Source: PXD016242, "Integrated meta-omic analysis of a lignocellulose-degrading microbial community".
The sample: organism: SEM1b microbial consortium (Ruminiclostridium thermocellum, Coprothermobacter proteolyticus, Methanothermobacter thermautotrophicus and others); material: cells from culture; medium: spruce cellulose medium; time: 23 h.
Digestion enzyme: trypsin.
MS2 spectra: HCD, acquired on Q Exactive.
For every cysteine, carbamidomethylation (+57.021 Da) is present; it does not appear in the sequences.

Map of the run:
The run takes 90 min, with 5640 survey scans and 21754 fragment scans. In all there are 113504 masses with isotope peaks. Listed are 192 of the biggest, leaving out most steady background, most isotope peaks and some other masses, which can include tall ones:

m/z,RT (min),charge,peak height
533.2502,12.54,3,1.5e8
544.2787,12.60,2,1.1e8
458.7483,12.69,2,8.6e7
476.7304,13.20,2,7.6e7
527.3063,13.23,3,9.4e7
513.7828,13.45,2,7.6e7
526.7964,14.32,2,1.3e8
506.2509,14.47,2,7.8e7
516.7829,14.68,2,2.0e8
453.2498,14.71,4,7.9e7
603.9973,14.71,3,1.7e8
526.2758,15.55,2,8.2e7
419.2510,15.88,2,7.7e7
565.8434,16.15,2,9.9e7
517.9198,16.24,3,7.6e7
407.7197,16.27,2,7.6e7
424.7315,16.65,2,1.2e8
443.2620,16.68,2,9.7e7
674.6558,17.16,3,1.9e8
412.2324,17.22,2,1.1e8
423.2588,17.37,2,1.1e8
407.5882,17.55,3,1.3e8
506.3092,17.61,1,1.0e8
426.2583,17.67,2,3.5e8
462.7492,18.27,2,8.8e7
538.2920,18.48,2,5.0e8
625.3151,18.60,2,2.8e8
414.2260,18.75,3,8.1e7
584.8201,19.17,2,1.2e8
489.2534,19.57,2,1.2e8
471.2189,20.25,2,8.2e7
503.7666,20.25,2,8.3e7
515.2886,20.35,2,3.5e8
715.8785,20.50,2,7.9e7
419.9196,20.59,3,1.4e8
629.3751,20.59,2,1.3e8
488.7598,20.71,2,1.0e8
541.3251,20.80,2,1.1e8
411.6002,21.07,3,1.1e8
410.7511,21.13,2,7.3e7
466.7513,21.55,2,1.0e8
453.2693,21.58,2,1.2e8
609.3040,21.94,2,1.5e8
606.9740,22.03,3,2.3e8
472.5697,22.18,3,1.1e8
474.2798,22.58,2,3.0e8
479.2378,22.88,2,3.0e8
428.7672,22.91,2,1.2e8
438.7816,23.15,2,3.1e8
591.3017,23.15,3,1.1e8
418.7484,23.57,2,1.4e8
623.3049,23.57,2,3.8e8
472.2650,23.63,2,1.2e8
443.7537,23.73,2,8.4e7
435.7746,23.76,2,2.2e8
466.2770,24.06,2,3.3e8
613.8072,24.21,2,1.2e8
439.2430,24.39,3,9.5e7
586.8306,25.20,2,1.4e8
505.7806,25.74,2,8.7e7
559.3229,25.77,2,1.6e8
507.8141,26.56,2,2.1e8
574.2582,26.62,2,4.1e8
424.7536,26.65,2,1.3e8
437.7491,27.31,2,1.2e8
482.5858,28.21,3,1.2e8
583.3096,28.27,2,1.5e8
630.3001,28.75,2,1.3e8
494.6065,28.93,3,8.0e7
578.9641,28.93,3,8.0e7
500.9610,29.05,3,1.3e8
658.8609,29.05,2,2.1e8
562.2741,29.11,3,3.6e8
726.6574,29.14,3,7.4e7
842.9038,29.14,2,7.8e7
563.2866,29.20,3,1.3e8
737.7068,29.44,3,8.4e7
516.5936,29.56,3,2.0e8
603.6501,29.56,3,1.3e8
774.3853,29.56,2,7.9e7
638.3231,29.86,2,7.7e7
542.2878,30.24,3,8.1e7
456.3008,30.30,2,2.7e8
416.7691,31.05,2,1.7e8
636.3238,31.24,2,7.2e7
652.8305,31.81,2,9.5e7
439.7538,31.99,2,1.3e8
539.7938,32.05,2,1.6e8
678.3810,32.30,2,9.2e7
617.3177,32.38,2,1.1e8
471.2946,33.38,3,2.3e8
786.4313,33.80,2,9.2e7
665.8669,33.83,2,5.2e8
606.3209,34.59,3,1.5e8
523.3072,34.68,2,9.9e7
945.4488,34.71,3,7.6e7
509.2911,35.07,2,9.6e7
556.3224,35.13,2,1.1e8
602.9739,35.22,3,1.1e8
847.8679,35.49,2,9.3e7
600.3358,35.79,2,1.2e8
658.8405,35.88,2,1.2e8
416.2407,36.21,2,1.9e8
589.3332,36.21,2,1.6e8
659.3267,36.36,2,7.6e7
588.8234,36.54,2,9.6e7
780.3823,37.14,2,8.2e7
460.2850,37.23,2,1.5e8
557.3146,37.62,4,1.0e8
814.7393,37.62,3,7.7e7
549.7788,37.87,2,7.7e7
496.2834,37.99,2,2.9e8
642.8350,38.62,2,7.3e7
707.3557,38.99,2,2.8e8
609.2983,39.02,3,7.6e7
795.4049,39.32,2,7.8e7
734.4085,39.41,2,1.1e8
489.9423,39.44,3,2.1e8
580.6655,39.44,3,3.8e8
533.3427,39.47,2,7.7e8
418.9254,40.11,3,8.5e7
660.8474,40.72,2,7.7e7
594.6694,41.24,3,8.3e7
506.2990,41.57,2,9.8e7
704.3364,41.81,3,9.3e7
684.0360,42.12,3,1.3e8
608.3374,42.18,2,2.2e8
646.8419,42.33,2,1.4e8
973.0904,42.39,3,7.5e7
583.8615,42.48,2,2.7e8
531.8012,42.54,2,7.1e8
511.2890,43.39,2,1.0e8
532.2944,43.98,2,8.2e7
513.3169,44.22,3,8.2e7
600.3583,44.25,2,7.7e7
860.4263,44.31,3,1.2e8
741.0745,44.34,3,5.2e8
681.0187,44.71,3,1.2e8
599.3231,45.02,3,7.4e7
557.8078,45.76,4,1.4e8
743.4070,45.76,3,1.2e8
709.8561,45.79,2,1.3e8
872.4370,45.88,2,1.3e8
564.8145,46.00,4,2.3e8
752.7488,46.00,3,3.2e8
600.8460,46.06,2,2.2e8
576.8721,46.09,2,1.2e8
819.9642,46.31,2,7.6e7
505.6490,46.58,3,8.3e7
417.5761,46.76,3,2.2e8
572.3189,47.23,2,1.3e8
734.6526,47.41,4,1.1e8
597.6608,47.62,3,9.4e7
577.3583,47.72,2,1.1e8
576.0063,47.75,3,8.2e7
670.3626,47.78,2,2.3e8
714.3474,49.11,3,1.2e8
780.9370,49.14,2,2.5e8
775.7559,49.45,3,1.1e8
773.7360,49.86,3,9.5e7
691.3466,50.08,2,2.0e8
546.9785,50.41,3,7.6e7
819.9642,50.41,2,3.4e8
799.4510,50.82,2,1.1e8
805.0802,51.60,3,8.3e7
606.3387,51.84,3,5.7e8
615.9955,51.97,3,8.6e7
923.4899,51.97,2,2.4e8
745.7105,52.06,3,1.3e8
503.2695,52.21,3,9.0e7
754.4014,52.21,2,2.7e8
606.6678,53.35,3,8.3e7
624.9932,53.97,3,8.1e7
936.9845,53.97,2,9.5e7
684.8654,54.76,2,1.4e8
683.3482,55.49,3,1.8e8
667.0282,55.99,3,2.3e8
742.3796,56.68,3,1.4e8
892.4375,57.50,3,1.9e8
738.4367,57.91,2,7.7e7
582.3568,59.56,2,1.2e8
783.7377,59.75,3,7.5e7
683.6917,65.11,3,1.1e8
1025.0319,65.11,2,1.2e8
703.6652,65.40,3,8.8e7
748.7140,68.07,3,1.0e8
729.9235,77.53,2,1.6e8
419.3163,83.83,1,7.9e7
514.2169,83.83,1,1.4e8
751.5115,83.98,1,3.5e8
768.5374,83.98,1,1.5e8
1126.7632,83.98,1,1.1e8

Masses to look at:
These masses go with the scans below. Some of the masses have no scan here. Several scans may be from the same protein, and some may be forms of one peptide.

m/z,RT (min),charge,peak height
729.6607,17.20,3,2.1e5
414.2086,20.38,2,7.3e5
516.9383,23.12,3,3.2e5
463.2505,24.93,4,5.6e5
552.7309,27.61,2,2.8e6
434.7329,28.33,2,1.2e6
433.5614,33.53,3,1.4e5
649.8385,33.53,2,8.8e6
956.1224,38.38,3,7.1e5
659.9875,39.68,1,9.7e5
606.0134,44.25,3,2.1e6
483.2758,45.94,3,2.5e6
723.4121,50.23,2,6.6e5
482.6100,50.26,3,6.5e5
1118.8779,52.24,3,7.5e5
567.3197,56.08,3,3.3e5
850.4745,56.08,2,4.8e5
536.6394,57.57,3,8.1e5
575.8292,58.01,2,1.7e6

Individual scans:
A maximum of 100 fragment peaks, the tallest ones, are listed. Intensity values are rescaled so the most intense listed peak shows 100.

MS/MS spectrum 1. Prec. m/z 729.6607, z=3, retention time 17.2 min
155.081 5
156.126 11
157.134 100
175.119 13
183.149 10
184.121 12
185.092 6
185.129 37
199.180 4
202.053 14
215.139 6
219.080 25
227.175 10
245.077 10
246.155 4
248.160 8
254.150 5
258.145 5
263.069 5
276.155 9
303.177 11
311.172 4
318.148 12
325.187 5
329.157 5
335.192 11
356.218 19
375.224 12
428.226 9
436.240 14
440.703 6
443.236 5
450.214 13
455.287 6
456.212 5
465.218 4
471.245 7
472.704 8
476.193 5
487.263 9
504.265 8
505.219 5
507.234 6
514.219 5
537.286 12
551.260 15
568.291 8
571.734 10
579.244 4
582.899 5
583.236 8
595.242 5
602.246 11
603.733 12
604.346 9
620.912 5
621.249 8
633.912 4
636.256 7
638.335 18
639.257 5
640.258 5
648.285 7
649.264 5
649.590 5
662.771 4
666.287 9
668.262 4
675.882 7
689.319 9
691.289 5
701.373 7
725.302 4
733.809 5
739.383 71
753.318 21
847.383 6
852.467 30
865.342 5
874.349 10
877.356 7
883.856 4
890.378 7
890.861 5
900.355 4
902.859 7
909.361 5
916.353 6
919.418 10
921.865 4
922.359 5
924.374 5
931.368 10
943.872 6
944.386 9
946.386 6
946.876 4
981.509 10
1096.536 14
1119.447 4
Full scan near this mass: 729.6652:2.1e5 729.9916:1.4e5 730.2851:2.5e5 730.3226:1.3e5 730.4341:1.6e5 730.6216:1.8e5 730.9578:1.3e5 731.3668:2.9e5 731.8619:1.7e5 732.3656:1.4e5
Top candidate: AM[+15.9949]VIHGM[+31.9898]DGMDEITTTTSTK
Match probability: 0.50
Other candidates: AM[+15.9949]VIHGMDGM[+31.9898]DEITTTTSTK (prob. 0.35)
From: Anthranilate phosphoribosyltransferase (trpD, A3DDS8, Acetivibrio thermocellus)
Peak labels, taking the likeliest candidate: 155.081 -> b2-CH4SO, 219.080 -> b2, 248.160 -> y2, 254.150 -> b3-CH4SO, 318.148 -> b3, 335.192 -> y3, 436.240 -> y4, 537.286 -> y5, 568.291 -> b5, 603.733 -> b11++, 638.335 -> y6, 739.383 -> y7, 852.467 -> y8, 981.509 -> y9, 1096.536 -> y10

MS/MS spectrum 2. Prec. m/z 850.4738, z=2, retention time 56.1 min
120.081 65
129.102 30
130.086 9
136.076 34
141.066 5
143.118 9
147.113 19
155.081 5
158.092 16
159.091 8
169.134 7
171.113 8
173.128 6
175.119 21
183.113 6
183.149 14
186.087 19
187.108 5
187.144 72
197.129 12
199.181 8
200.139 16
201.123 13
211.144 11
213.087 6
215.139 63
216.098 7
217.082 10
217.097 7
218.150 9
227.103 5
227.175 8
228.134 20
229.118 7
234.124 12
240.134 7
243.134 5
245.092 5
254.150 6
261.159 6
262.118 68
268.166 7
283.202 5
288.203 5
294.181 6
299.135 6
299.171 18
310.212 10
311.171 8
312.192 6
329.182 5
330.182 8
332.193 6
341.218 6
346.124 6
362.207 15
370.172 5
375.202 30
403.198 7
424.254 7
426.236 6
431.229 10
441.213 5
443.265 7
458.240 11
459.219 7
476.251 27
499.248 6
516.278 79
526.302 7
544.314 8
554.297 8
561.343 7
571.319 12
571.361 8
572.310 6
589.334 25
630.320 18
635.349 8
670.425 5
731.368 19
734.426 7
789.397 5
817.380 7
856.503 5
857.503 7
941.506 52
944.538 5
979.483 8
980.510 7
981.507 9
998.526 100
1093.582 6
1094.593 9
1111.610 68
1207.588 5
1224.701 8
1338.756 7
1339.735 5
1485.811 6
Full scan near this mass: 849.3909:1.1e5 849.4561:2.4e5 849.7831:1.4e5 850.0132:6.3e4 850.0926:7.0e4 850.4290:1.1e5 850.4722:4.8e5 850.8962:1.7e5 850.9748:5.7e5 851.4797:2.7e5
Top candidate: TIFNILGPLTNPSNAK
Match probability: 0.99
Other candidates: none in contention
From: Anthranilate phosphoribosyltransferase (trpD, A3DDS8, Acetivibrio thermocellus)
Peak labels: 120.081 -> F immonium, 129.102 -> y1-H2O, 130.086 -> y1-NH3, 143.118 -> int LG-CO, 147.113 -> y1, 155.081 -> int GP, 158.092 -> int NA-CO, 171.113 -> int LG, 183.149 -> int PL-CO, 186.087 -> int NA, 187.144 -> a2, 197.129 -> b2-H2O, 199.181 -> int IL-CO, 200.139 -> y2-H2O, 201.123 -> y2-NH3, 211.144 -> int PL, 215.139 -> b2, 216.098 -> int TN, 218.150 -> y2, 227.175 -> int IL, 228.134 -> int NI, 234.124 -> int FN-CO, 261.159 -> int IF, 262.118 -> int FN, 268.166 -> int LGP, 294.181 -> int PLT-H2O, 299.135 -> int NPS, 311.171 -> int LTN-H2O, 312.192 -> int PLT, 329.182 -> int LTN, 332.193 -> y3, 341.218 -> int NIL, 362.207 -> b3, 370.172 -> int PSNA, 375.202 -> int IFN, 426.236 -> int PLTN, 458.240 -> b4-H2O, 459.219 -> b4-NH3, 476.251 -> b4, 499.248 -> y5-NH3, 516.278 -> y5, 561.343 -> a5, 571.319 -> b5-H2O, 572.310 -> b5-NH3, 589.334 -> b5, 630.320 -> y6, 731.368 -> y7, 941.506 -> y9, 980.510 -> y10-H2O, 981.507 -> y10-NH3, 998.526 -> y10, 1094.593 -> y11-NH3, 1111.610 -> y11, 1224.701 -> y12, 1485.811 -> y14

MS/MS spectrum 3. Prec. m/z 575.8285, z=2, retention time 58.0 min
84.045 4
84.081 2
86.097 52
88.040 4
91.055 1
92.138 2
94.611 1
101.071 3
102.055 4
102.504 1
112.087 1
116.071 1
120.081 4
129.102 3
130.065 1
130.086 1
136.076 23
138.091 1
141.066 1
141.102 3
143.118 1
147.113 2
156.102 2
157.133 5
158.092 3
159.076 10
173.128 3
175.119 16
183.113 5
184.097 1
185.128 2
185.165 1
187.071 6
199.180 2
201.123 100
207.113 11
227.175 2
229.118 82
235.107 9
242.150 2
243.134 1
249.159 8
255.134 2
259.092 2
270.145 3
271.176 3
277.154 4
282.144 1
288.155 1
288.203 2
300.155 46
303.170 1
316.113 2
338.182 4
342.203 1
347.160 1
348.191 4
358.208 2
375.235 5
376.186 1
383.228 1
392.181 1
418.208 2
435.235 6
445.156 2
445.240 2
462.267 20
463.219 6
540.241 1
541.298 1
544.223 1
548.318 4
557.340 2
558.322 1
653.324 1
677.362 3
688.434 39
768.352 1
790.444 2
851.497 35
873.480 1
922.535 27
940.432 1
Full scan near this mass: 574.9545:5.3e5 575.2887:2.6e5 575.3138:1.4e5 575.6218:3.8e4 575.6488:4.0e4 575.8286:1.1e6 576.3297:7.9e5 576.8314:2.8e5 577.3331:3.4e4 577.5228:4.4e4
Top candidate: DLAYILSSIR
Match probability: 0.99
Other candidates: none in contention
From: nicotinate phosphoribosyltransferase (pncB, B5Y9D9, Coprothermobacter proteolyticus)
Peak labels: 86.097 -> L/I immonium, 88.040 -> a1, 112.087 -> R-NH3 immonium, 136.076 -> Y immonium, 157.133 -> int LA-CO, 158.092 -> y1-NH3, 175.119 -> y1, 185.128 -> int LA, 199.180 -> int IL-CO, 201.123 -> a2, 207.113 -> int AY-CO, 227.175 -> int IL, 229.118 -> b2, 235.107 -> int AY, 249.159 -> int YI-CO, 270.145 -> int LSS-H2O, 271.176 -> y2-NH3, 277.154 -> int YI, 282.144 -> b3-H2O, 288.155 -> int LSS, 288.203 -> y2, 300.155 -> b3, 348.191 -> int LAY, 358.208 -> y3-NH3, 375.235 -> y3, 445.240 -> y4-NH3, 462.267 -> y4, 463.219 -> b4, 557.340 -> y5-H2O, 558.322 -> y5-NH3, 688.434 -> y6, 851.497 -> y7, 922.535 -> y8
Probably mixed in: DAEEVLQM[+15.9949]LEIPYR [z=3] - 187.071 -> b2, 316.113 -> b3, 338.182 -> y2, 435.235 -> y3, 445.156 -> b4, 544.223 -> b5, 548.318 -> y4, 677.362 -> y5, 790.444 -> y6

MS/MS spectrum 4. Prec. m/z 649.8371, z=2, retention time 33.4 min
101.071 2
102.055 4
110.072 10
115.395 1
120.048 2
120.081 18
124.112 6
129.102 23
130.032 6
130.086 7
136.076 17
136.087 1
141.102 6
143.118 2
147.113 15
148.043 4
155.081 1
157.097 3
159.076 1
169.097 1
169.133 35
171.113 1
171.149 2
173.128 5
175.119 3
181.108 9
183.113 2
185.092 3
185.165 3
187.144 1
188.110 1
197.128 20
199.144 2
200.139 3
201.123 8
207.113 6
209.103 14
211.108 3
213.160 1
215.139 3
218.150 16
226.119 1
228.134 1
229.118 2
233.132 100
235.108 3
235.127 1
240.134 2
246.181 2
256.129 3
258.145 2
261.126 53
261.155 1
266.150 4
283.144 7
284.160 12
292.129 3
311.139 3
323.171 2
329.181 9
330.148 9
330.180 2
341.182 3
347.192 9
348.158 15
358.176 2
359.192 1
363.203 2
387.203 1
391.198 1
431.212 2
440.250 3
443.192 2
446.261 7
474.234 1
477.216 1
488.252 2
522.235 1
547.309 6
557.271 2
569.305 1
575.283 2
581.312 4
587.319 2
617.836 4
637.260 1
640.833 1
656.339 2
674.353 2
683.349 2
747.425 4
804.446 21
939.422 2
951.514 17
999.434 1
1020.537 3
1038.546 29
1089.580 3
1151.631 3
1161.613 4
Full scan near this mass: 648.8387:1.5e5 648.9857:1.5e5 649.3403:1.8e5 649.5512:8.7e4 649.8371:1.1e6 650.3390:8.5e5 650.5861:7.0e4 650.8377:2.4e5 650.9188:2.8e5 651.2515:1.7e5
Top candidate: M[+15.9949]LSFGVTTVEAK
Match probability: 0.99
Other candidates: none in contention
From: Imidazolonepropionase (hutI, A0A1H3AAN3, Tepidimicrobium xylanilyticum)
Peak labels: 102.055 -> E immonium, 120.048 -> a1, 120.081 -> F immonium, 129.102 -> y1-H2O, 130.086 -> y1-NH3, 147.113 -> y1, 157.097 -> int GV, 197.128 -> b2-CH4SO, 200.139 -> y2-H2O, 201.123 -> y2-NH3, 207.113 -> int SF-CO, 211.108 -> int VE-H2O, 218.150 -> y2, 229.118 -> int VE, 233.132 -> a2, 235.108 -> int SF, 240.134 -> int GVT-H2O, 258.145 -> int GVT, 261.126 -> b2, 284.160 -> b3-CH4SO, 292.129 -> int SFG, 329.181 -> y3-H2O, 330.148 -> b3-H2O, 347.192 -> y3, 348.158 -> b3, 359.192 -> int GVTT, 391.198 -> int SFGV, 431.212 -> int TTVE, 446.261 -> y4, 477.216 -> b4-H2O, 488.252 -> b5-CH4SO, 547.309 -> y5, 587.319 -> b6-CH4SO, 617.836 -> parent-CH4SO++, 640.833 -> parent-H2O++, 747.425 -> y7, 804.446 -> y8, 951.514 -> y9, 1020.537 -> y10-H2O, 1038.546 -> y10, 1151.631 -> y11

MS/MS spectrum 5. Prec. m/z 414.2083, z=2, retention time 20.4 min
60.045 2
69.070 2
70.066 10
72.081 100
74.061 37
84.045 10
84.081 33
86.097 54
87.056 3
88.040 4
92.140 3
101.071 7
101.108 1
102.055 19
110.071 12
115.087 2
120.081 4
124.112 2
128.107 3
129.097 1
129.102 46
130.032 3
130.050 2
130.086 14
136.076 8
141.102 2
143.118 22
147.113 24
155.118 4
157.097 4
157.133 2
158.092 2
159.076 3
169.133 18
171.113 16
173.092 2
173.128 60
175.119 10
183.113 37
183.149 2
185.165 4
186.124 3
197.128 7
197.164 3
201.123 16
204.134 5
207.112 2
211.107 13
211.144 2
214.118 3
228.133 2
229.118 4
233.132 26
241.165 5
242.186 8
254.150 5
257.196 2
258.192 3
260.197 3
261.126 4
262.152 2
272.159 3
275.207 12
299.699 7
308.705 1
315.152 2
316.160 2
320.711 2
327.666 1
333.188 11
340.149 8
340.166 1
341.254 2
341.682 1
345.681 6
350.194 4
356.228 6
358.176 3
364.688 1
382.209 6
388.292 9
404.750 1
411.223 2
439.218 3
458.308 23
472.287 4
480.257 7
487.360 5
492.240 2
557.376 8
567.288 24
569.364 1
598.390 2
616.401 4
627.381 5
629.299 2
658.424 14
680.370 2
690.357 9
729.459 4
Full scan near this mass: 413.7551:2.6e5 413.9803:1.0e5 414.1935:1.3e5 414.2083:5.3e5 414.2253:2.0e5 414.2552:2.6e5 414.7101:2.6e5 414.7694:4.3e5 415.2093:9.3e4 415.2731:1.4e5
Top candidate: M[+15.9949]LSFGTR
Match probability: 0.99
Other candidates: none in contention
From: nicotinate phosphoribosyltransferase (pncB, B5Y9D9, Coprothermobacter proteolyticus)
Peak labels: 60.045 -> S immonium, 74.061 -> T immonium, 86.097 -> L/I immonium, 120.081 -> F immonium, 158.092 -> y1-NH3, 175.119 -> y1, 197.128 -> b2-CH4SO, 233.132 -> a2, 261.126 -> b2, 316.160 -> y3-NH3, 333.188 -> y3, 382.209 -> parent-CH4SO++, 480.257 -> y4, 567.288 -> y5, 680.370 -> y6

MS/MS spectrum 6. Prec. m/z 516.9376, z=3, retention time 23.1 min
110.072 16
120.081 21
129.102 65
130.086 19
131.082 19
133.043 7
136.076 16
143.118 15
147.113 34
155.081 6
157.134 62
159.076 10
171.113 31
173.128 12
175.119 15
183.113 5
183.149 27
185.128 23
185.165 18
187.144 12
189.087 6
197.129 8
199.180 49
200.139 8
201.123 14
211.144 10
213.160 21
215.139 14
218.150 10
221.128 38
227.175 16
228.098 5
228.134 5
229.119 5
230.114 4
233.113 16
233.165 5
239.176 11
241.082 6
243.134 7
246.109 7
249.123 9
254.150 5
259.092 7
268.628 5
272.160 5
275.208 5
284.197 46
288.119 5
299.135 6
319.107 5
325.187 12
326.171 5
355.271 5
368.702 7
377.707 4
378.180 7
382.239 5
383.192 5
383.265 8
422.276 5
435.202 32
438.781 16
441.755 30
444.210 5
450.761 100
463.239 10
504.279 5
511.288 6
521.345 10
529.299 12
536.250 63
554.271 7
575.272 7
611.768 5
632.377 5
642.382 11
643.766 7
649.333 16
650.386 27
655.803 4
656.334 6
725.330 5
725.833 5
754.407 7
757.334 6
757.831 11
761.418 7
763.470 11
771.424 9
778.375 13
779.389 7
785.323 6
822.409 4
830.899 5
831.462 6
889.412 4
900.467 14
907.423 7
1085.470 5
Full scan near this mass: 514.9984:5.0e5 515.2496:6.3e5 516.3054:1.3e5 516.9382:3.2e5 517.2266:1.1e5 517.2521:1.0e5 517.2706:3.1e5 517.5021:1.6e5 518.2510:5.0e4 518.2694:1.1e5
Top candidate: IKGETIEEITGCAK
Match probability: 0.99
Other candidates: none in contention
From: Anthranilate phosphoribosyltransferase (trpD, A3DDS8, Acetivibrio thermocellus)
Peak labels: 129.102 -> y1-H2O, 130.086 -> y1-NH3, 133.043 -> C(cam) immonium, 147.113 -> y1, 200.139 -> y2-H2O, 201.123 -> y2-NH3, 218.150 -> y2, 254.150 -> int ITG-H2O, 268.628 -> y5++, 272.160 -> int ITG, 288.119 -> int GET, 319.107 -> int TGC, 378.180 -> y3, 435.202 -> y4, 511.288 -> b5-H2O, 529.299 -> b5, 536.250 -> y5, 642.382 -> b6, 649.333 -> y6, 771.424 -> b7, 778.375 -> y7, 889.412 -> y8-H2O, 900.467 -> b8, 907.423 -> y8

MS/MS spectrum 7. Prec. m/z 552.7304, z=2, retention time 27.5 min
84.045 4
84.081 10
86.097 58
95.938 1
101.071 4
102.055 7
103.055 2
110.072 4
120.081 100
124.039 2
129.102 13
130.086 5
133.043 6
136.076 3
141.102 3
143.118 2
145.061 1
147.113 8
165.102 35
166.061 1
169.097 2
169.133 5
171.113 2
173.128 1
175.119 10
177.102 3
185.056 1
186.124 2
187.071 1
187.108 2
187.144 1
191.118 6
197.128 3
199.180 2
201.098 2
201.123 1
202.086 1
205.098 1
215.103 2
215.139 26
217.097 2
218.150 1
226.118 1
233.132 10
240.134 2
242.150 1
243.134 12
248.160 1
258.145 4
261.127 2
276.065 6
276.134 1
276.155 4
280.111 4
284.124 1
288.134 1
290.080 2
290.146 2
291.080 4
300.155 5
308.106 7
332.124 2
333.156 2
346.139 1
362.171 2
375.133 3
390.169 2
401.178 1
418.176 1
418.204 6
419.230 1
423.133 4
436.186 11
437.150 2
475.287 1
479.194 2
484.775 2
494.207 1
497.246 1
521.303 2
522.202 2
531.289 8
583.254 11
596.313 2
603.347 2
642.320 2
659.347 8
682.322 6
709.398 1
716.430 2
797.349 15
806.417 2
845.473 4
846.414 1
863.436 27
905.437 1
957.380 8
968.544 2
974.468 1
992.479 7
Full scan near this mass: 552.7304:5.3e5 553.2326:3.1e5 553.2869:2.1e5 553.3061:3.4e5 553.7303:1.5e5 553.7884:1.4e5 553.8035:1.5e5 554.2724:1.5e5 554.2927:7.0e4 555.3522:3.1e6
Top candidate: FCDVFCEK
Match probability: 0.99
Other candidates: none in contention
From: Imidazolonepropionase (hutI, A0A1H3AAN3, Tepidimicrobium xylanilyticum)
Peak labels: 84.045 -> E-H2O immonium, 84.081 -> K-NH3 immonium, 102.055 -> E immonium, 120.081 -> F immonium, 129.102 -> y1-H2O, 130.086 -> y1-NH3, 133.043 -> C(cam) immonium, 147.113 -> y1, 258.145 -> y2-H2O, 276.155 -> y2, 280.111 -> a2, 308.106 -> b2, 362.171 -> int DVF, 375.133 -> int CDV, 390.169 -> y6-H2O++, 418.176 -> y3-H2O, 423.133 -> b3, 436.186 -> y3, 437.150 -> int FCE, 479.194 -> y7++, 494.207 -> a4, 522.202 -> b4, 583.254 -> y4, 682.322 -> y5, 797.349 -> y6, 957.380 -> y7

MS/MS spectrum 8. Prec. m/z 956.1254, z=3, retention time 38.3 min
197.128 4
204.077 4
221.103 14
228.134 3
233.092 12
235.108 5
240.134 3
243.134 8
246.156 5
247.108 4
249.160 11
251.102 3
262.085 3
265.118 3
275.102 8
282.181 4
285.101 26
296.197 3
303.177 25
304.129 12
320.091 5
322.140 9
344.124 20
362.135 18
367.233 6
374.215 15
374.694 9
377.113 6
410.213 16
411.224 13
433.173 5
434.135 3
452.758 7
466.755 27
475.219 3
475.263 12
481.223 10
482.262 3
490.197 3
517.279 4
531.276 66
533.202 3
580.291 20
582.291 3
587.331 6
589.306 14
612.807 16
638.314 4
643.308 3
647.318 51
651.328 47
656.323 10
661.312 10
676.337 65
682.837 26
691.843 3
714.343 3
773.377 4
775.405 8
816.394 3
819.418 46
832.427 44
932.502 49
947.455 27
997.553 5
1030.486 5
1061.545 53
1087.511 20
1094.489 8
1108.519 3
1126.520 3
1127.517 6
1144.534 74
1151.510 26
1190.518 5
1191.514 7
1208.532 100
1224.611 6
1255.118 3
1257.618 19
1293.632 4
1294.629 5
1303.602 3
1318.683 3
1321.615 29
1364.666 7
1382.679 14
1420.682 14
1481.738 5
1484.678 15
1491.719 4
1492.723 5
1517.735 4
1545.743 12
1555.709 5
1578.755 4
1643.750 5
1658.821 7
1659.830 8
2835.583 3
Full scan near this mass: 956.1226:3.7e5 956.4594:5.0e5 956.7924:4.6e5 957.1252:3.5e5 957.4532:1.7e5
Top candidate: M[+15.9949]HPVVAPAIEYSAYIGGM[+15.9949]DGVSNTAGAR
Match probability: 0.99
Other candidates: none in contention
From: nicotinate phosphoribosyltransferase (pncB, B5Y9D9, Coprothermobacter proteolyticus)
Peak labels: 197.128 -> int PV, 221.103 -> b2-CH4SO, 228.134 -> int IGG, 233.092 -> int YS-H2O, 235.108 -> int AY, 240.134 -> int APA, 243.134 -> int IE, 246.156 -> y2, 251.102 -> int YS, 262.085 -> int GGM[+15.9949], 282.181 -> int PAI, 285.101 -> b2, 296.197 -> int PVV, 303.177 -> y3, 304.129 -> int YSA-H2O, 320.091 -> int GM[+15.9949]D, 322.140 -> int YSA, 367.233 -> int PVVA, 374.215 -> y4, 374.694 -> b7++, 377.113 -> int GGM[+15.9949]D, 410.213 -> b8++, 411.224 -> int PAIE, 466.755 -> b9++, 475.263 -> y5, 481.223 -> b4, 531.276 -> b10++, 580.291 -> b5, 587.331 -> b6-CH4SO, 589.306 -> y6, 612.807 -> b11++, 647.318 -> b12-H2O++, 651.328 -> b6, 656.323 -> b12++, 661.312 -> y14++, 676.337 -> y7, 682.837 -> b13-H2O++, 691.843 -> b13++, 773.377 -> b14++, 775.405 -> y8, 819.418 -> b8, 832.427 -> y9, 932.502 -> b9, 947.455 -> y10, 997.553 -> b10-CH4SO, 1030.486 -> y11-CH4SO, 1061.545 -> b10, 1087.511 -> y12-CH4SO, 1094.489 -> y11, 1108.519 -> y22++, 1144.534 -> y13-CH4SO, 1151.510 -> y12, 1190.518 -> y13-H2O, 1191.514 -> y13-NH3, 1208.532 -> y13, 1224.611 -> b11, 1257.618 -> y14-CH4SO, 1293.632 -> b12-H2O, 1294.629 -> b12-H2O M+1, 1303.602 -> y14-H2O, 1318.683 -> b13-CH4SO, 1321.615 -> y14, 1364.666 -> b13-H2O, 1382.679 -> b13, 1420.682 -> y15-CH4SO, 1481.738 -> b14-CH4SO, 1484.678 -> y15, 1491.719 -> y16-CH4SO, 1492.723 -> y16-CH4SO M+1, 1545.743 -> b14, 1555.709 -> y16, 1578.755 -> y17-CH4SO, 1658.821 -> b15, 1659.830 -> b15 M+1

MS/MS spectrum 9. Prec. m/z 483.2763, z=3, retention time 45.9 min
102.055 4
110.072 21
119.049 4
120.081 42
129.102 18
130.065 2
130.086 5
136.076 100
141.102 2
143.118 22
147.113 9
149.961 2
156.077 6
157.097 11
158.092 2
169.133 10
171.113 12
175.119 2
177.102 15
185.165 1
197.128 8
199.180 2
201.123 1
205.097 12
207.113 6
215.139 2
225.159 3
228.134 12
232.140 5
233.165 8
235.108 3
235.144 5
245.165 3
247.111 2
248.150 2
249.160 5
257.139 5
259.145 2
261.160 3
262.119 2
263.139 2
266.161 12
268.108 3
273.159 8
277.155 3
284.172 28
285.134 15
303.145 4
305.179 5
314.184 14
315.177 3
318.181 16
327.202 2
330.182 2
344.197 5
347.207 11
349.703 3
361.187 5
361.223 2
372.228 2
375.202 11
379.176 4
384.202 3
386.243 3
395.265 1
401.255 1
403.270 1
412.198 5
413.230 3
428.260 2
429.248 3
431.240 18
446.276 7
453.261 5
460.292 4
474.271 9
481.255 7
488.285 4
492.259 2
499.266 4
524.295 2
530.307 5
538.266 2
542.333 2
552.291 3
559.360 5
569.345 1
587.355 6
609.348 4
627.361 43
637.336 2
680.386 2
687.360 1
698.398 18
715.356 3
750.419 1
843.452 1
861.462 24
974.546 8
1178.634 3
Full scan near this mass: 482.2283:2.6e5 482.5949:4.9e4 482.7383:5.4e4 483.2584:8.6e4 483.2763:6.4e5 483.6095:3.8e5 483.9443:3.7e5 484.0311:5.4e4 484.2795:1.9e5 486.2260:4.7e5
Top candidate: VGIGFIYAPVFHK
Match probability: 0.99
Other candidates: none in contention
From: Anthranilate phosphoribosyltransferase (trpD, A3DDS8, Acetivibrio thermocellus)
Peak labels: 110.072 -> H immonium, 120.081 -> F immonium, 129.102 -> a2, 130.086 -> y1-NH3, 136.076 -> Y immonium, 143.118 -> int GI-CO, 147.113 -> y1, 157.097 -> b2, 169.133 -> int PV-CO, 171.113 -> int GI, 177.102 -> int GF-CO, 197.128 -> int PV, 205.097 -> int GF, 207.113 -> int YA-CO, 228.134 -> int GIG, 233.165 -> int FI-CO, 235.108 -> int YA, 249.160 -> int IY-CO, 257.139 -> int FH-CO, 261.160 -> int FI, 266.161 -> y2-H2O, 277.155 -> int IY, 284.172 -> y2, 285.134 -> int FH, 314.184 -> y5++, 318.181 -> int IGF, 327.202 -> b4, 344.197 -> int PVF, 349.703 -> y6++, 375.202 -> int GIGF, 384.202 -> int VFH, 413.230 -> y3-H2O, 431.240 -> y3, 446.276 -> a5, 474.271 -> b5, 481.255 -> int PVFH, 530.307 -> y4, 559.360 -> a6, 569.345 -> b6-H2O, 587.355 -> b6, 627.361 -> y5, 698.398 -> y6, 750.419 -> b7, 861.462 -> y7, 974.546 -> y8, 1178.634 -> y10

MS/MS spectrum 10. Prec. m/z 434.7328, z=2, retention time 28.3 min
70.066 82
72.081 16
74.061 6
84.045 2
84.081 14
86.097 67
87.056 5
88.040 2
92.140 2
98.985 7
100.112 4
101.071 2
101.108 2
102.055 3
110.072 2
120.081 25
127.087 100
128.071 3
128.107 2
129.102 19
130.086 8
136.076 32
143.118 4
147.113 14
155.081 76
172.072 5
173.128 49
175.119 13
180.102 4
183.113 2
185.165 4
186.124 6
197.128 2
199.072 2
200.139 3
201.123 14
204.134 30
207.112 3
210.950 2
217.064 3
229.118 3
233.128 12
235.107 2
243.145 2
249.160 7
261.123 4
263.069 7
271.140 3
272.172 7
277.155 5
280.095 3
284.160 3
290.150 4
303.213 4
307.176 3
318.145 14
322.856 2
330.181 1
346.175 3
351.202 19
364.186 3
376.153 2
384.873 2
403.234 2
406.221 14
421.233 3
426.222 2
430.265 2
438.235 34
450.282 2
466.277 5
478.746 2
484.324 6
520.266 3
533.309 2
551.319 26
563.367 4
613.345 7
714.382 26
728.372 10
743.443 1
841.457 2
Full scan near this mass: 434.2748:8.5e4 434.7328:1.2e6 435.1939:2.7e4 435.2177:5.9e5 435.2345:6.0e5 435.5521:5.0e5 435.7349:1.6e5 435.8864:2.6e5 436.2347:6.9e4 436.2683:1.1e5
Top candidate: GPYLSFGK
Match probability: 0.99
Other candidates: none in contention
From: nicotinate phosphoribosyltransferase (pncB, B5Y9D9, Coprothermobacter proteolyticus)
Peak labels: 70.066 -> P immonium, 84.081 -> K-NH3 immonium, 86.097 -> L/I immonium, 101.108 -> K immonium, 120.081 -> F immonium, 127.087 -> a2, 129.102 -> y1-H2O, 130.086 -> y1-NH3, 136.076 -> Y immonium, 147.113 -> y1, 155.081 -> b2, 186.124 -> y2-H2O, 204.134 -> y2, 207.112 -> int SF-CO, 233.128 -> int PY-CO, 235.107 -> int SF, 249.160 -> int YL-CO, 261.123 -> int PY, 277.155 -> int YL, 290.150 -> a3, 318.145 -> b3, 346.175 -> int YLS-H2O, 351.202 -> y3, 364.186 -> int YLS, 406.221 -> y7++, 426.222 -> parent-NH3++, 438.235 -> y4, 533.309 -> y5-H2O, 551.319 -> y5, 714.382 -> y6
Probably mixed in: SLM[+15.9949]DIDFYKR [z=3] - 175.119 -> y1, 201.123 -> b2, 303.213 -> y2, 466.277 -> y3, 613.345 -> y4, 728.372 -> y5, 841.457 -> y6

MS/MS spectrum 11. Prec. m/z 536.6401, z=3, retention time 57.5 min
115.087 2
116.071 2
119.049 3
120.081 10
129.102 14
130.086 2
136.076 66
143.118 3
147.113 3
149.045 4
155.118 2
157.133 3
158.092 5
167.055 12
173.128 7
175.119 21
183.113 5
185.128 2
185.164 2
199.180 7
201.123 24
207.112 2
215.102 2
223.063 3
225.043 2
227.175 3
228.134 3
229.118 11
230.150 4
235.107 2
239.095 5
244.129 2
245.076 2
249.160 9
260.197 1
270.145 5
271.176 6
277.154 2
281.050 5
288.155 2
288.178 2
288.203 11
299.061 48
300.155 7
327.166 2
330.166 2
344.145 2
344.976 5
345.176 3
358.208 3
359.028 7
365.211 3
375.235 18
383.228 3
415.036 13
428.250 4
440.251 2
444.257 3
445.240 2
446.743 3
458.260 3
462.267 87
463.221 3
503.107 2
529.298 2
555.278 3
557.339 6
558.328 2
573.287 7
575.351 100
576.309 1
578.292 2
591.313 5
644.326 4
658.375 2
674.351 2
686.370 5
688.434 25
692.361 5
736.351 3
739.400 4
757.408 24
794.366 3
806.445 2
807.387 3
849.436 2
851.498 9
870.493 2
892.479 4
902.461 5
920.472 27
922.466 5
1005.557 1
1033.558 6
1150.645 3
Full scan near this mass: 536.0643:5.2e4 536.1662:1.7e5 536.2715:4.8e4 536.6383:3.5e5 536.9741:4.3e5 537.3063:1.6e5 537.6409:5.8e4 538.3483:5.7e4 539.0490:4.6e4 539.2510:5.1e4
Relative to scan 3, the neutral mass is about 457.26 Da heavier. Shared peaks include that scan's y1, y2, y3, y4, y6 and y7. Moved by the same mass: that scan's b2 to 686.370 (b6 here), b3 to 757.408 (b7 here), b4 to 920.472 (b8 here).
Top candidate: LDTKDLAYILSSIR
Match probability: 0.99
Other candidates: none in contention
From: nicotinate phosphoribosyltransferase (pncB, B5Y9D9, Coprothermobacter proteolyticus)
Peak labels: 136.076 -> Y immonium, 157.133 -> int LA-CO, 158.092 -> y1-NH3, 175.119 -> y1, 185.128 -> int LA, 199.180 -> int IL-CO, 201.123 -> a2, 207.112 -> int AY-CO, 227.175 -> int IL, 229.118 -> b2, 230.150 -> int TK, 235.107 -> int AY, 244.129 -> int KD, 249.160 -> int YI-CO, 270.145 -> int LSS-H2O, 271.176 -> y2-NH3, 277.154 -> int YI, 288.155 -> int LSS, 288.178 -> y5++, 288.203 -> y2, 300.155 -> int DLA, 327.166 -> int DTK-H2O, 330.166 -> b3, 345.176 -> int DTK, 358.208 -> y3-NH3, 375.235 -> y3, 428.250 -> int KDLA, 440.251 -> b4-H2O, 444.257 -> y4-H2O, 445.240 -> y4-NH3, 458.260 -> b4, 462.267 -> y4, 463.221 -> int DLAY, 555.278 -> b5-H2O, 557.339 -> y5-H2O, 558.328 -> y5-NH3, 573.287 -> b5, 575.351 -> y5, 658.375 -> a6, 686.370 -> b6, 688.434 -> y6, 739.400 -> b7-H2O, 757.408 -> b7, 851.498 -> y7, 892.479 -> a8, 902.461 -> b8-H2O, 920.472 -> b8, 1005.557 -> a9, 1033.558 -> b9, 1150.645 -> y10

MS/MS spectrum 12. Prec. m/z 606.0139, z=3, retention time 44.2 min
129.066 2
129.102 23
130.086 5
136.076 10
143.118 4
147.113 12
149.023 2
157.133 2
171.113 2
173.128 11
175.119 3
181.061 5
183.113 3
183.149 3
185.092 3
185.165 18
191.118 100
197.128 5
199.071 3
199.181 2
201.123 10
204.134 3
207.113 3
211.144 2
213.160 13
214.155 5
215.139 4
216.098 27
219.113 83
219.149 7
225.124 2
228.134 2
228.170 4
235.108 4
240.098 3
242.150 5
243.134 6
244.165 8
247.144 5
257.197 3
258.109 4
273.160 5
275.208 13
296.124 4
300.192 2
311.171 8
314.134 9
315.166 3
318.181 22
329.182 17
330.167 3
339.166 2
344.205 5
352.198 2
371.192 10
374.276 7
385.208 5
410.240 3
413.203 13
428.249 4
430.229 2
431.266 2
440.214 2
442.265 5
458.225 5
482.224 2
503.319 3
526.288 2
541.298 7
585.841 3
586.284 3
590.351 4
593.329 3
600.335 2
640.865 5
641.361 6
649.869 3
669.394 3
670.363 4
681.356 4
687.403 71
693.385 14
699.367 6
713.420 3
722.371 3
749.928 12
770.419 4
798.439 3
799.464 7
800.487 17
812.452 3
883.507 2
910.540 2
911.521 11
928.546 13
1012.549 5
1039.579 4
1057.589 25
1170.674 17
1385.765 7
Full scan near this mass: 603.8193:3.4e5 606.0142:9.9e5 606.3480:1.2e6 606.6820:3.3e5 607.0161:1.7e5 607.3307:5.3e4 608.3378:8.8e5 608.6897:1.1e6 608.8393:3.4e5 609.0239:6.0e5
Top candidate: AFVLSQLEQLPSEVKK
Match probability: 0.99
Other candidates: none in contention
From: nicotinate phosphoribosyltransferase (pncB, B5Y9D9, Coprothermobacter proteolyticus)
Peak labels: 129.102 -> y1-H2O, 130.086 -> y1-NH3, 147.113 -> y1, 173.128 -> int LS-CO, 183.113 -> int LS-H2O, 183.149 -> int LP-CO, 185.092 -> int PS, 185.165 -> int VL-CO, 191.118 -> a2, 201.123 -> int LS, 211.144 -> int LP, 213.160 -> int VL, 214.155 -> int QL-CO, 215.139 -> int LE-CO, 216.098 -> int SQ, 219.113 -> b2, 219.149 -> int FV-CO, 225.124 -> int LE-H2O, 228.170 -> int VK, 240.098 -> int EQ-H2O, 242.150 -> int QL, 243.134 -> int LE, 247.144 -> int FV, 257.197 -> y2-H2O, 258.109 -> int EQ, 275.208 -> y2, 296.124 -> int PSE-H2O, 300.192 -> int VLS, 311.171 -> int LSQ-H2O, 314.134 -> int PSE, 318.181 -> b3, 329.182 -> int LSQ, 344.205 -> y6++, 371.192 -> int QLE, 374.276 -> y3, 413.203 -> int PSEV, 428.249 -> int VLSQ, 431.266 -> b4, 442.265 -> int LSQL, 458.225 -> int SQLE, 503.319 -> y4, 541.298 -> int PSEVK, 585.841 -> y10++, 590.351 -> y5, 600.335 -> parent-NH3+++, 640.865 -> y11-H2O++, 641.361 -> y11-NH3++, 649.869 -> y11++, 669.394 -> y6-H2O, 687.403 -> y6, 693.385 -> y12++, 749.928 -> y13++, 799.464 -> y14++, 800.487 -> y7, 910.540 -> y8-H2O, 911.521 -> y8-NH3, 928.546 -> y8, 1039.579 -> y9-H2O, 1057.589 -> y9, 1170.674 -> y10, 1385.765 -> y12

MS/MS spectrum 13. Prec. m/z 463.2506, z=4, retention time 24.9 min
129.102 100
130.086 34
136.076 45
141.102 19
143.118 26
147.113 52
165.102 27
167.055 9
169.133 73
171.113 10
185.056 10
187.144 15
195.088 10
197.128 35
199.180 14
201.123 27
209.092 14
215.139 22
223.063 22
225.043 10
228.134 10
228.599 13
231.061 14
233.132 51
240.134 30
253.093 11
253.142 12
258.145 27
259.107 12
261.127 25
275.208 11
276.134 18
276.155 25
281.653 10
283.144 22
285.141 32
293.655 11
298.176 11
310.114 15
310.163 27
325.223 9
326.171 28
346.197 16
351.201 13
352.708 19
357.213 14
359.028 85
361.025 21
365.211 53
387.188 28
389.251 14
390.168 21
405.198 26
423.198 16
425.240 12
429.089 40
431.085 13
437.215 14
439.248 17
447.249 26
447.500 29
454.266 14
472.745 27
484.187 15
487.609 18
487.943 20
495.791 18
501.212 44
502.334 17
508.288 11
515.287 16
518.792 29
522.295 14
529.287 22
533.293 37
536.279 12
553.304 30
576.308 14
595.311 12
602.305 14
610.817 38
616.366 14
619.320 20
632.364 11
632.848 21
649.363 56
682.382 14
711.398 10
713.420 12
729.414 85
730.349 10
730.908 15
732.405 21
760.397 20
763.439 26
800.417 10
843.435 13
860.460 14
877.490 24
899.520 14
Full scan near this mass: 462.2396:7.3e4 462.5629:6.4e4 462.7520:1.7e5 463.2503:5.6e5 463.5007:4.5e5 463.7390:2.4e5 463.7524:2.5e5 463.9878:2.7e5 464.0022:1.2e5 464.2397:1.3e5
Top candidate: M[+15.9949]LEPVLDHGIPVKEEK
Match probability: 0.99
Other candidates: none in contention
From: nicotinate phosphoribosyltransferase (pncB, B5Y9D9, Coprothermobacter proteolyticus)
Peak labels: 129.102 -> y1-H2O, 130.086 -> y1-NH3, 147.113 -> y1, 197.128 -> b2-CH4SO, 233.132 -> a2, 258.145 -> y2-H2O, 261.127 -> b2, 276.155 -> y2, 310.114 -> int DHG, 325.223 -> int PVK, 326.171 -> b3-CH4SO, 346.197 -> y9+++, 357.213 -> int VKE, 365.211 -> y6++, 387.188 -> y3-H2O, 390.168 -> b3, 405.198 -> y3, 423.198 -> int LDHG, 425.240 -> int PVLD, 447.249 -> parent-CH4SO++++, 447.500 -> parent-CH4SO++++ M+1, 454.266 -> int PVKE, 487.609 -> y13+++, 487.943 -> y13+++ M+1, 515.287 -> y4-H2O, 518.792 -> y9++, 522.295 -> b5-CH4SO, 533.293 -> y4, 576.308 -> y10++, 619.320 -> int PVLDHG, 632.364 -> y5, 632.848 -> y11++, 682.382 -> y12++, 711.398 -> y6-H2O, 729.414 -> y6, 730.908 -> y13++, 843.435 -> b15-H2O++, 899.520 -> y8

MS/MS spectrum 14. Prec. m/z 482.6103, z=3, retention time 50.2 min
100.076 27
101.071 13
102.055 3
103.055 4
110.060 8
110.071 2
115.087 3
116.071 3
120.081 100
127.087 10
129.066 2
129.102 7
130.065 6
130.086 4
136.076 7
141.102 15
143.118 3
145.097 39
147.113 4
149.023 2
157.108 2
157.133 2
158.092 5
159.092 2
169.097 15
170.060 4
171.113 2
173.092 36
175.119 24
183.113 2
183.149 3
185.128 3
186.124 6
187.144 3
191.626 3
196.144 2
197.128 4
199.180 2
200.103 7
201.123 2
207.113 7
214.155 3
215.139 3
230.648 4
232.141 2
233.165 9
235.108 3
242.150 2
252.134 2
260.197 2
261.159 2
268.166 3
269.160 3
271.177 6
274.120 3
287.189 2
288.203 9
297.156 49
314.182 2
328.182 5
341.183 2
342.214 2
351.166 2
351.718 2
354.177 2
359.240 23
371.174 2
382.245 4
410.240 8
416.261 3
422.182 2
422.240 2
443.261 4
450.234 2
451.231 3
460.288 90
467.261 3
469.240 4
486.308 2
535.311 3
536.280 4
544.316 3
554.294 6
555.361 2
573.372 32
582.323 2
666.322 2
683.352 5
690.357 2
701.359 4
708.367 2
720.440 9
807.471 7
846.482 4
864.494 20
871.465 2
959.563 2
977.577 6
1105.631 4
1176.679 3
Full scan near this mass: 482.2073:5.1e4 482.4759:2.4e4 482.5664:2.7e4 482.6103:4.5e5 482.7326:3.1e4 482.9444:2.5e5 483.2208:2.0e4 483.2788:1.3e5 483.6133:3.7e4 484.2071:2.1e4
Top candidate: ATPAQIGSFITALR
Match probability: 0.99
Other candidates: none in contention
From: Anthranilate phosphoribosyltransferase (trpD, A3DDS8, Acetivibrio thermocellus)
Peak labels: 101.071 -> Q immonium, 120.081 -> F immonium, 141.102 -> int PA-CO, 143.118 -> int IG-CO, 145.097 -> a2, 157.108 -> y1-H2O, 157.133 -> int AL-CO, 158.092 -> y1-NH3, 169.097 -> int PA, 171.113 -> int IG, 173.092 -> b2, 175.119 -> y1, 185.128 -> int AL, 187.144 -> int IT-CO, 197.128 -> int IT-H2O, 200.103 -> int AQ, 207.113 -> int SF-CO, 215.139 -> int IT, 230.648 -> y4++, 233.165 -> int FI-CO, 235.108 -> int SF, 242.150 -> a3, 252.134 -> b3-H2O, 261.159 -> int FI, 271.177 -> y2-NH3, 287.189 -> y5++, 288.203 -> y2, 297.156 -> int PAQ, 341.183 -> b4, 342.214 -> y3-NH3, 351.718 -> y6-H2O++, 359.240 -> y3, 410.240 -> int PAQI, 443.261 -> y4-NH3, 451.231 -> b5-H2O, 460.288 -> y4, 467.261 -> int PAQIG, 469.240 -> b5, 544.316 -> y10-H2O++, 554.294 -> int PAQIGS, 555.361 -> y5-H2O, 573.372 -> y5, 582.323 -> b6, 708.367 -> b8-H2O, 720.440 -> y6, 807.471 -> y7, 846.482 -> y8-H2O, 864.494 -> y8, 959.563 -> y9-H2O, 977.577 -> y9, 1105.631 -> y10, 1176.679 -> y11

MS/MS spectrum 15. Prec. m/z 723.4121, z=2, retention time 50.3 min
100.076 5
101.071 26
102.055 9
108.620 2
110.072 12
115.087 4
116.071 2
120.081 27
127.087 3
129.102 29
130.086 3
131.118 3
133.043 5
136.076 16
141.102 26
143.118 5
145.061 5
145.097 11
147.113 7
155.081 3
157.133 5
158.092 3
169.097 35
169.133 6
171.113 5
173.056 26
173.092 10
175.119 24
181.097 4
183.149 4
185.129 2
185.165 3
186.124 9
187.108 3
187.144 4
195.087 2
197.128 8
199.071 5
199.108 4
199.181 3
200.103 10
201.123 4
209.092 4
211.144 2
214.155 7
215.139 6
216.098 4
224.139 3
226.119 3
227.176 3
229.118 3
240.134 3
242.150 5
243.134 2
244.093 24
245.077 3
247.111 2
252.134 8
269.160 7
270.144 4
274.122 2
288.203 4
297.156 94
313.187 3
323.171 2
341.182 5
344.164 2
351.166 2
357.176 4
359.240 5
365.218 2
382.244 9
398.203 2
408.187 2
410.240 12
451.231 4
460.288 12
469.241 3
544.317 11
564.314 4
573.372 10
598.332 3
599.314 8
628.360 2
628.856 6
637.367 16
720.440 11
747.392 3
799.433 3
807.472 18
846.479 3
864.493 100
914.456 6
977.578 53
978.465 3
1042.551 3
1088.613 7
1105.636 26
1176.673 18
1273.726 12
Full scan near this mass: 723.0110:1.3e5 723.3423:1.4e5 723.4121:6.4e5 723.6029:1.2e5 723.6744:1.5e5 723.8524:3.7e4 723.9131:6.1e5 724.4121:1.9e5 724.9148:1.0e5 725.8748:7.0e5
The same neutral mass as scan 14, in a different charge state and at about the same time. The peaks in common include that scan's y4, y5, y6, y7, y8, y9, y10 and y11.
Top candidate: ATPAQIGSFITALR
Match probability: 0.99
Other candidates: none in contention
From: Anthranilate phosphoribosyltransferase (trpD, A3DDS8, Acetivibrio thermocellus)
Peak labels: 101.071 -> Q immonium, 120.081 -> F immonium, 141.102 -> int PA-CO, 143.118 -> int IG-CO, 145.061 -> int GS, 145.097 -> a2, 155.081 -> b2-H2O, 157.133 -> int AL-CO, 158.092 -> y1-NH3, 169.097 -> int PA, 171.113 -> int IG, 173.092 -> b2, 175.119 -> y1, 181.097 -> int TP-H2O, 185.129 -> int AL, 187.144 -> int IT-CO, 197.128 -> int IT-H2O, 199.108 -> int TP, 200.103 -> int AQ, 215.139 -> int IT, 242.150 -> a3, 252.134 -> b3-H2O, 270.144 -> b3, 288.203 -> y2, 297.156 -> int PAQ, 313.187 -> a4, 323.171 -> b4-H2O, 341.182 -> b4, 359.240 -> y3, 398.203 -> int TPAQ, 410.240 -> int PAQI, 451.231 -> b5-H2O, 460.288 -> y4, 469.241 -> b5, 544.317 -> y10-H2O++, 564.314 -> b6-H2O, 573.372 -> y5, 628.360 -> y12-H2O++, 628.856 -> y12-NH3++, 637.367 -> y12++, 720.440 -> y6, 807.472 -> y7, 846.479 -> y8-H2O, 864.493 -> y8, 977.578 -> y9, 1088.613 -> y10-NH3, 1105.636 -> y10, 1176.673 -> y11, 1273.726 -> y12

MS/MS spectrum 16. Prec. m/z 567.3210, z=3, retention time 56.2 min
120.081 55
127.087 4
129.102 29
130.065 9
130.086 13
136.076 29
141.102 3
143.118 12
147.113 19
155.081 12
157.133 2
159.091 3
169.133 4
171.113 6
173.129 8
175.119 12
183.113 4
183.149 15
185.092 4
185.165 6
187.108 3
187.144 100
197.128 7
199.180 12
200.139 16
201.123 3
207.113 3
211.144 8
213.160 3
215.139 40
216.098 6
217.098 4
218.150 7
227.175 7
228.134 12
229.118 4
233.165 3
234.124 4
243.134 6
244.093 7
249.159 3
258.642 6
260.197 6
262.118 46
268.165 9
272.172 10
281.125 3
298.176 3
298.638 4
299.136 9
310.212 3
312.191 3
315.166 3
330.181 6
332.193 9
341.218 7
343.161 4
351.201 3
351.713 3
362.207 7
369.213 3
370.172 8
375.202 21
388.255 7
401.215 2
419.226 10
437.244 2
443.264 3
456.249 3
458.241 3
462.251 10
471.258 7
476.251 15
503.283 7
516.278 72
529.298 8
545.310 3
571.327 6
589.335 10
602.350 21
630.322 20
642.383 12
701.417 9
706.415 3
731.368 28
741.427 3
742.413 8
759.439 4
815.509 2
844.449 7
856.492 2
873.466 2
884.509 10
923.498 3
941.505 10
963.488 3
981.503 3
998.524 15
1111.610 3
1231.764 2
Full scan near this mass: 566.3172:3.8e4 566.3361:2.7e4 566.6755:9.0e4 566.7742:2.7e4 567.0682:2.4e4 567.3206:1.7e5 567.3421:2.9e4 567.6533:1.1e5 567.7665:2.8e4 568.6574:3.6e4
Same neutral mass as scan 2, in a different charge state and at about the same time. Shared peaks include that scan's y2, y3, y5, y6, y7, y9, y10 and y11.
Top candidate: TIFNILGPLTNPSNAK
Match probability: 0.99
Other candidates: none in contention
From: Anthranilate phosphoribosyltransferase (trpD, A3DDS8, Acetivibrio thermocellus)
Peak labels: 120.081 -> F immonium, 127.087 -> int GP-CO, 129.102 -> y1-H2O, 130.086 -> y1-NH3, 143.118 -> int LG-CO, 147.113 -> y1, 155.081 -> int GP, 171.113 -> int LG, 183.149 -> int PL-CO, 185.092 -> int PS, 187.144 -> a2, 197.128 -> b2-H2O, 199.180 -> int IL-CO, 200.139 -> y2-H2O, 201.123 -> y2-NH3, 211.144 -> int PL, 215.139 -> b2, 216.098 -> int TN, 218.150 -> y2, 227.175 -> int IL, 228.134 -> int NI, 234.124 -> int FN-CO, 258.642 -> y5++, 262.118 -> int FN, 268.165 -> int LGP, 281.125 -> int NPS-H2O, 299.136 -> int NPS, 312.191 -> int PLT, 315.166 -> y3-NH3, 332.193 -> y3, 341.218 -> int NIL, 362.207 -> b3, 369.213 -> int GPLT, 370.172 -> int PSNA, 375.202 -> int IFN, 401.215 -> y4-H2O, 419.226 -> y4, 458.241 -> b4-H2O, 462.251 -> y9-H2O++, 471.258 -> y9++, 476.251 -> b4, 516.278 -> y5, 571.327 -> b5-H2O, 589.335 -> b5, 630.322 -> y6, 731.368 -> y7, 741.427 -> b7-H2O, 742.413 -> b7-NH3, 759.439 -> b7, 844.449 -> y8, 856.492 -> b8, 923.498 -> y9-H2O, 941.505 -> y9, 981.503 -> y10-NH3, 998.524 -> y10, 1111.610 -> y11

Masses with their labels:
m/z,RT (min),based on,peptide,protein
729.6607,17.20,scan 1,AM[+15.9949]VIHGM[+31.9898]DGMDEITTTTSTK (site uncertain),trpD
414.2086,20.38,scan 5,M[+15.9949]LSFGTR,pncB
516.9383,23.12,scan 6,IKGETIEEITGCAK,trpD
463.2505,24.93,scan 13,M[+15.9949]LEPVLDHGIPVKEEK,pncB
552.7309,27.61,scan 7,FCDVFCEK,hutI
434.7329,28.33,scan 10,GPYLSFGK,pncB
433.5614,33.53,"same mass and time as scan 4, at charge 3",M[+15.9949]LSFGVTTVEAK,hutI
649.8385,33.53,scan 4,M[+15.9949]LSFGVTTVEAK,hutI
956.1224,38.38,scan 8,M[+15.9949]HPVVAPAIEYSAYIGGM[+15.9949]DGVSNTAGAR,pncB
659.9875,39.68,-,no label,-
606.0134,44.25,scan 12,AFVLSQLEQLPSEVKK,pncB
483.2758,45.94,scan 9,VGIGFIYAPVFHK,trpD
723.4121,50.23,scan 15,ATPAQIGSFITALR,trpD
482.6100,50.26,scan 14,ATPAQIGSFITALR,trpD
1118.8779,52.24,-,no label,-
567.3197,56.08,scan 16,TIFNILGPLTNPSNAK,trpD
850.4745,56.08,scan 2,TIFNILGPLTNPSNAK,trpD
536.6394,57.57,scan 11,LDTKDLAYILSSIR,pncB
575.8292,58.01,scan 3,DLAYILSSIR,pncB

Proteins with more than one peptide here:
- Scans 1, 2, 6, 9, 14, 15 and 16: 5 peptides of Anthranilate phosphoribosyltransferase (trpD, A3DDS8, Acetivibrio thermocellus). These scans cover residues 32-59, 145-157, 173-188 and 215-234 of its 345 residues.
- Scans 3, 5, 8, 10, 11, 12 and 13: 7 peptides of nicotinate phosphoribosyltransferase (pncB, B5Y9D9, Coprothermobacter proteolyticus). These scans cover residues 94-101, 132-138, 140-167, 236-249, 343-358 and 365-380 of its 395 residues.
- Scans 4 and 7: 2 peptides of Imidazolonepropionase (hutI, A0A1H3AAN3, Tepidimicrobium xylanilyticum). These scans cover residues 140-151 and 221-228 of its 422 residues.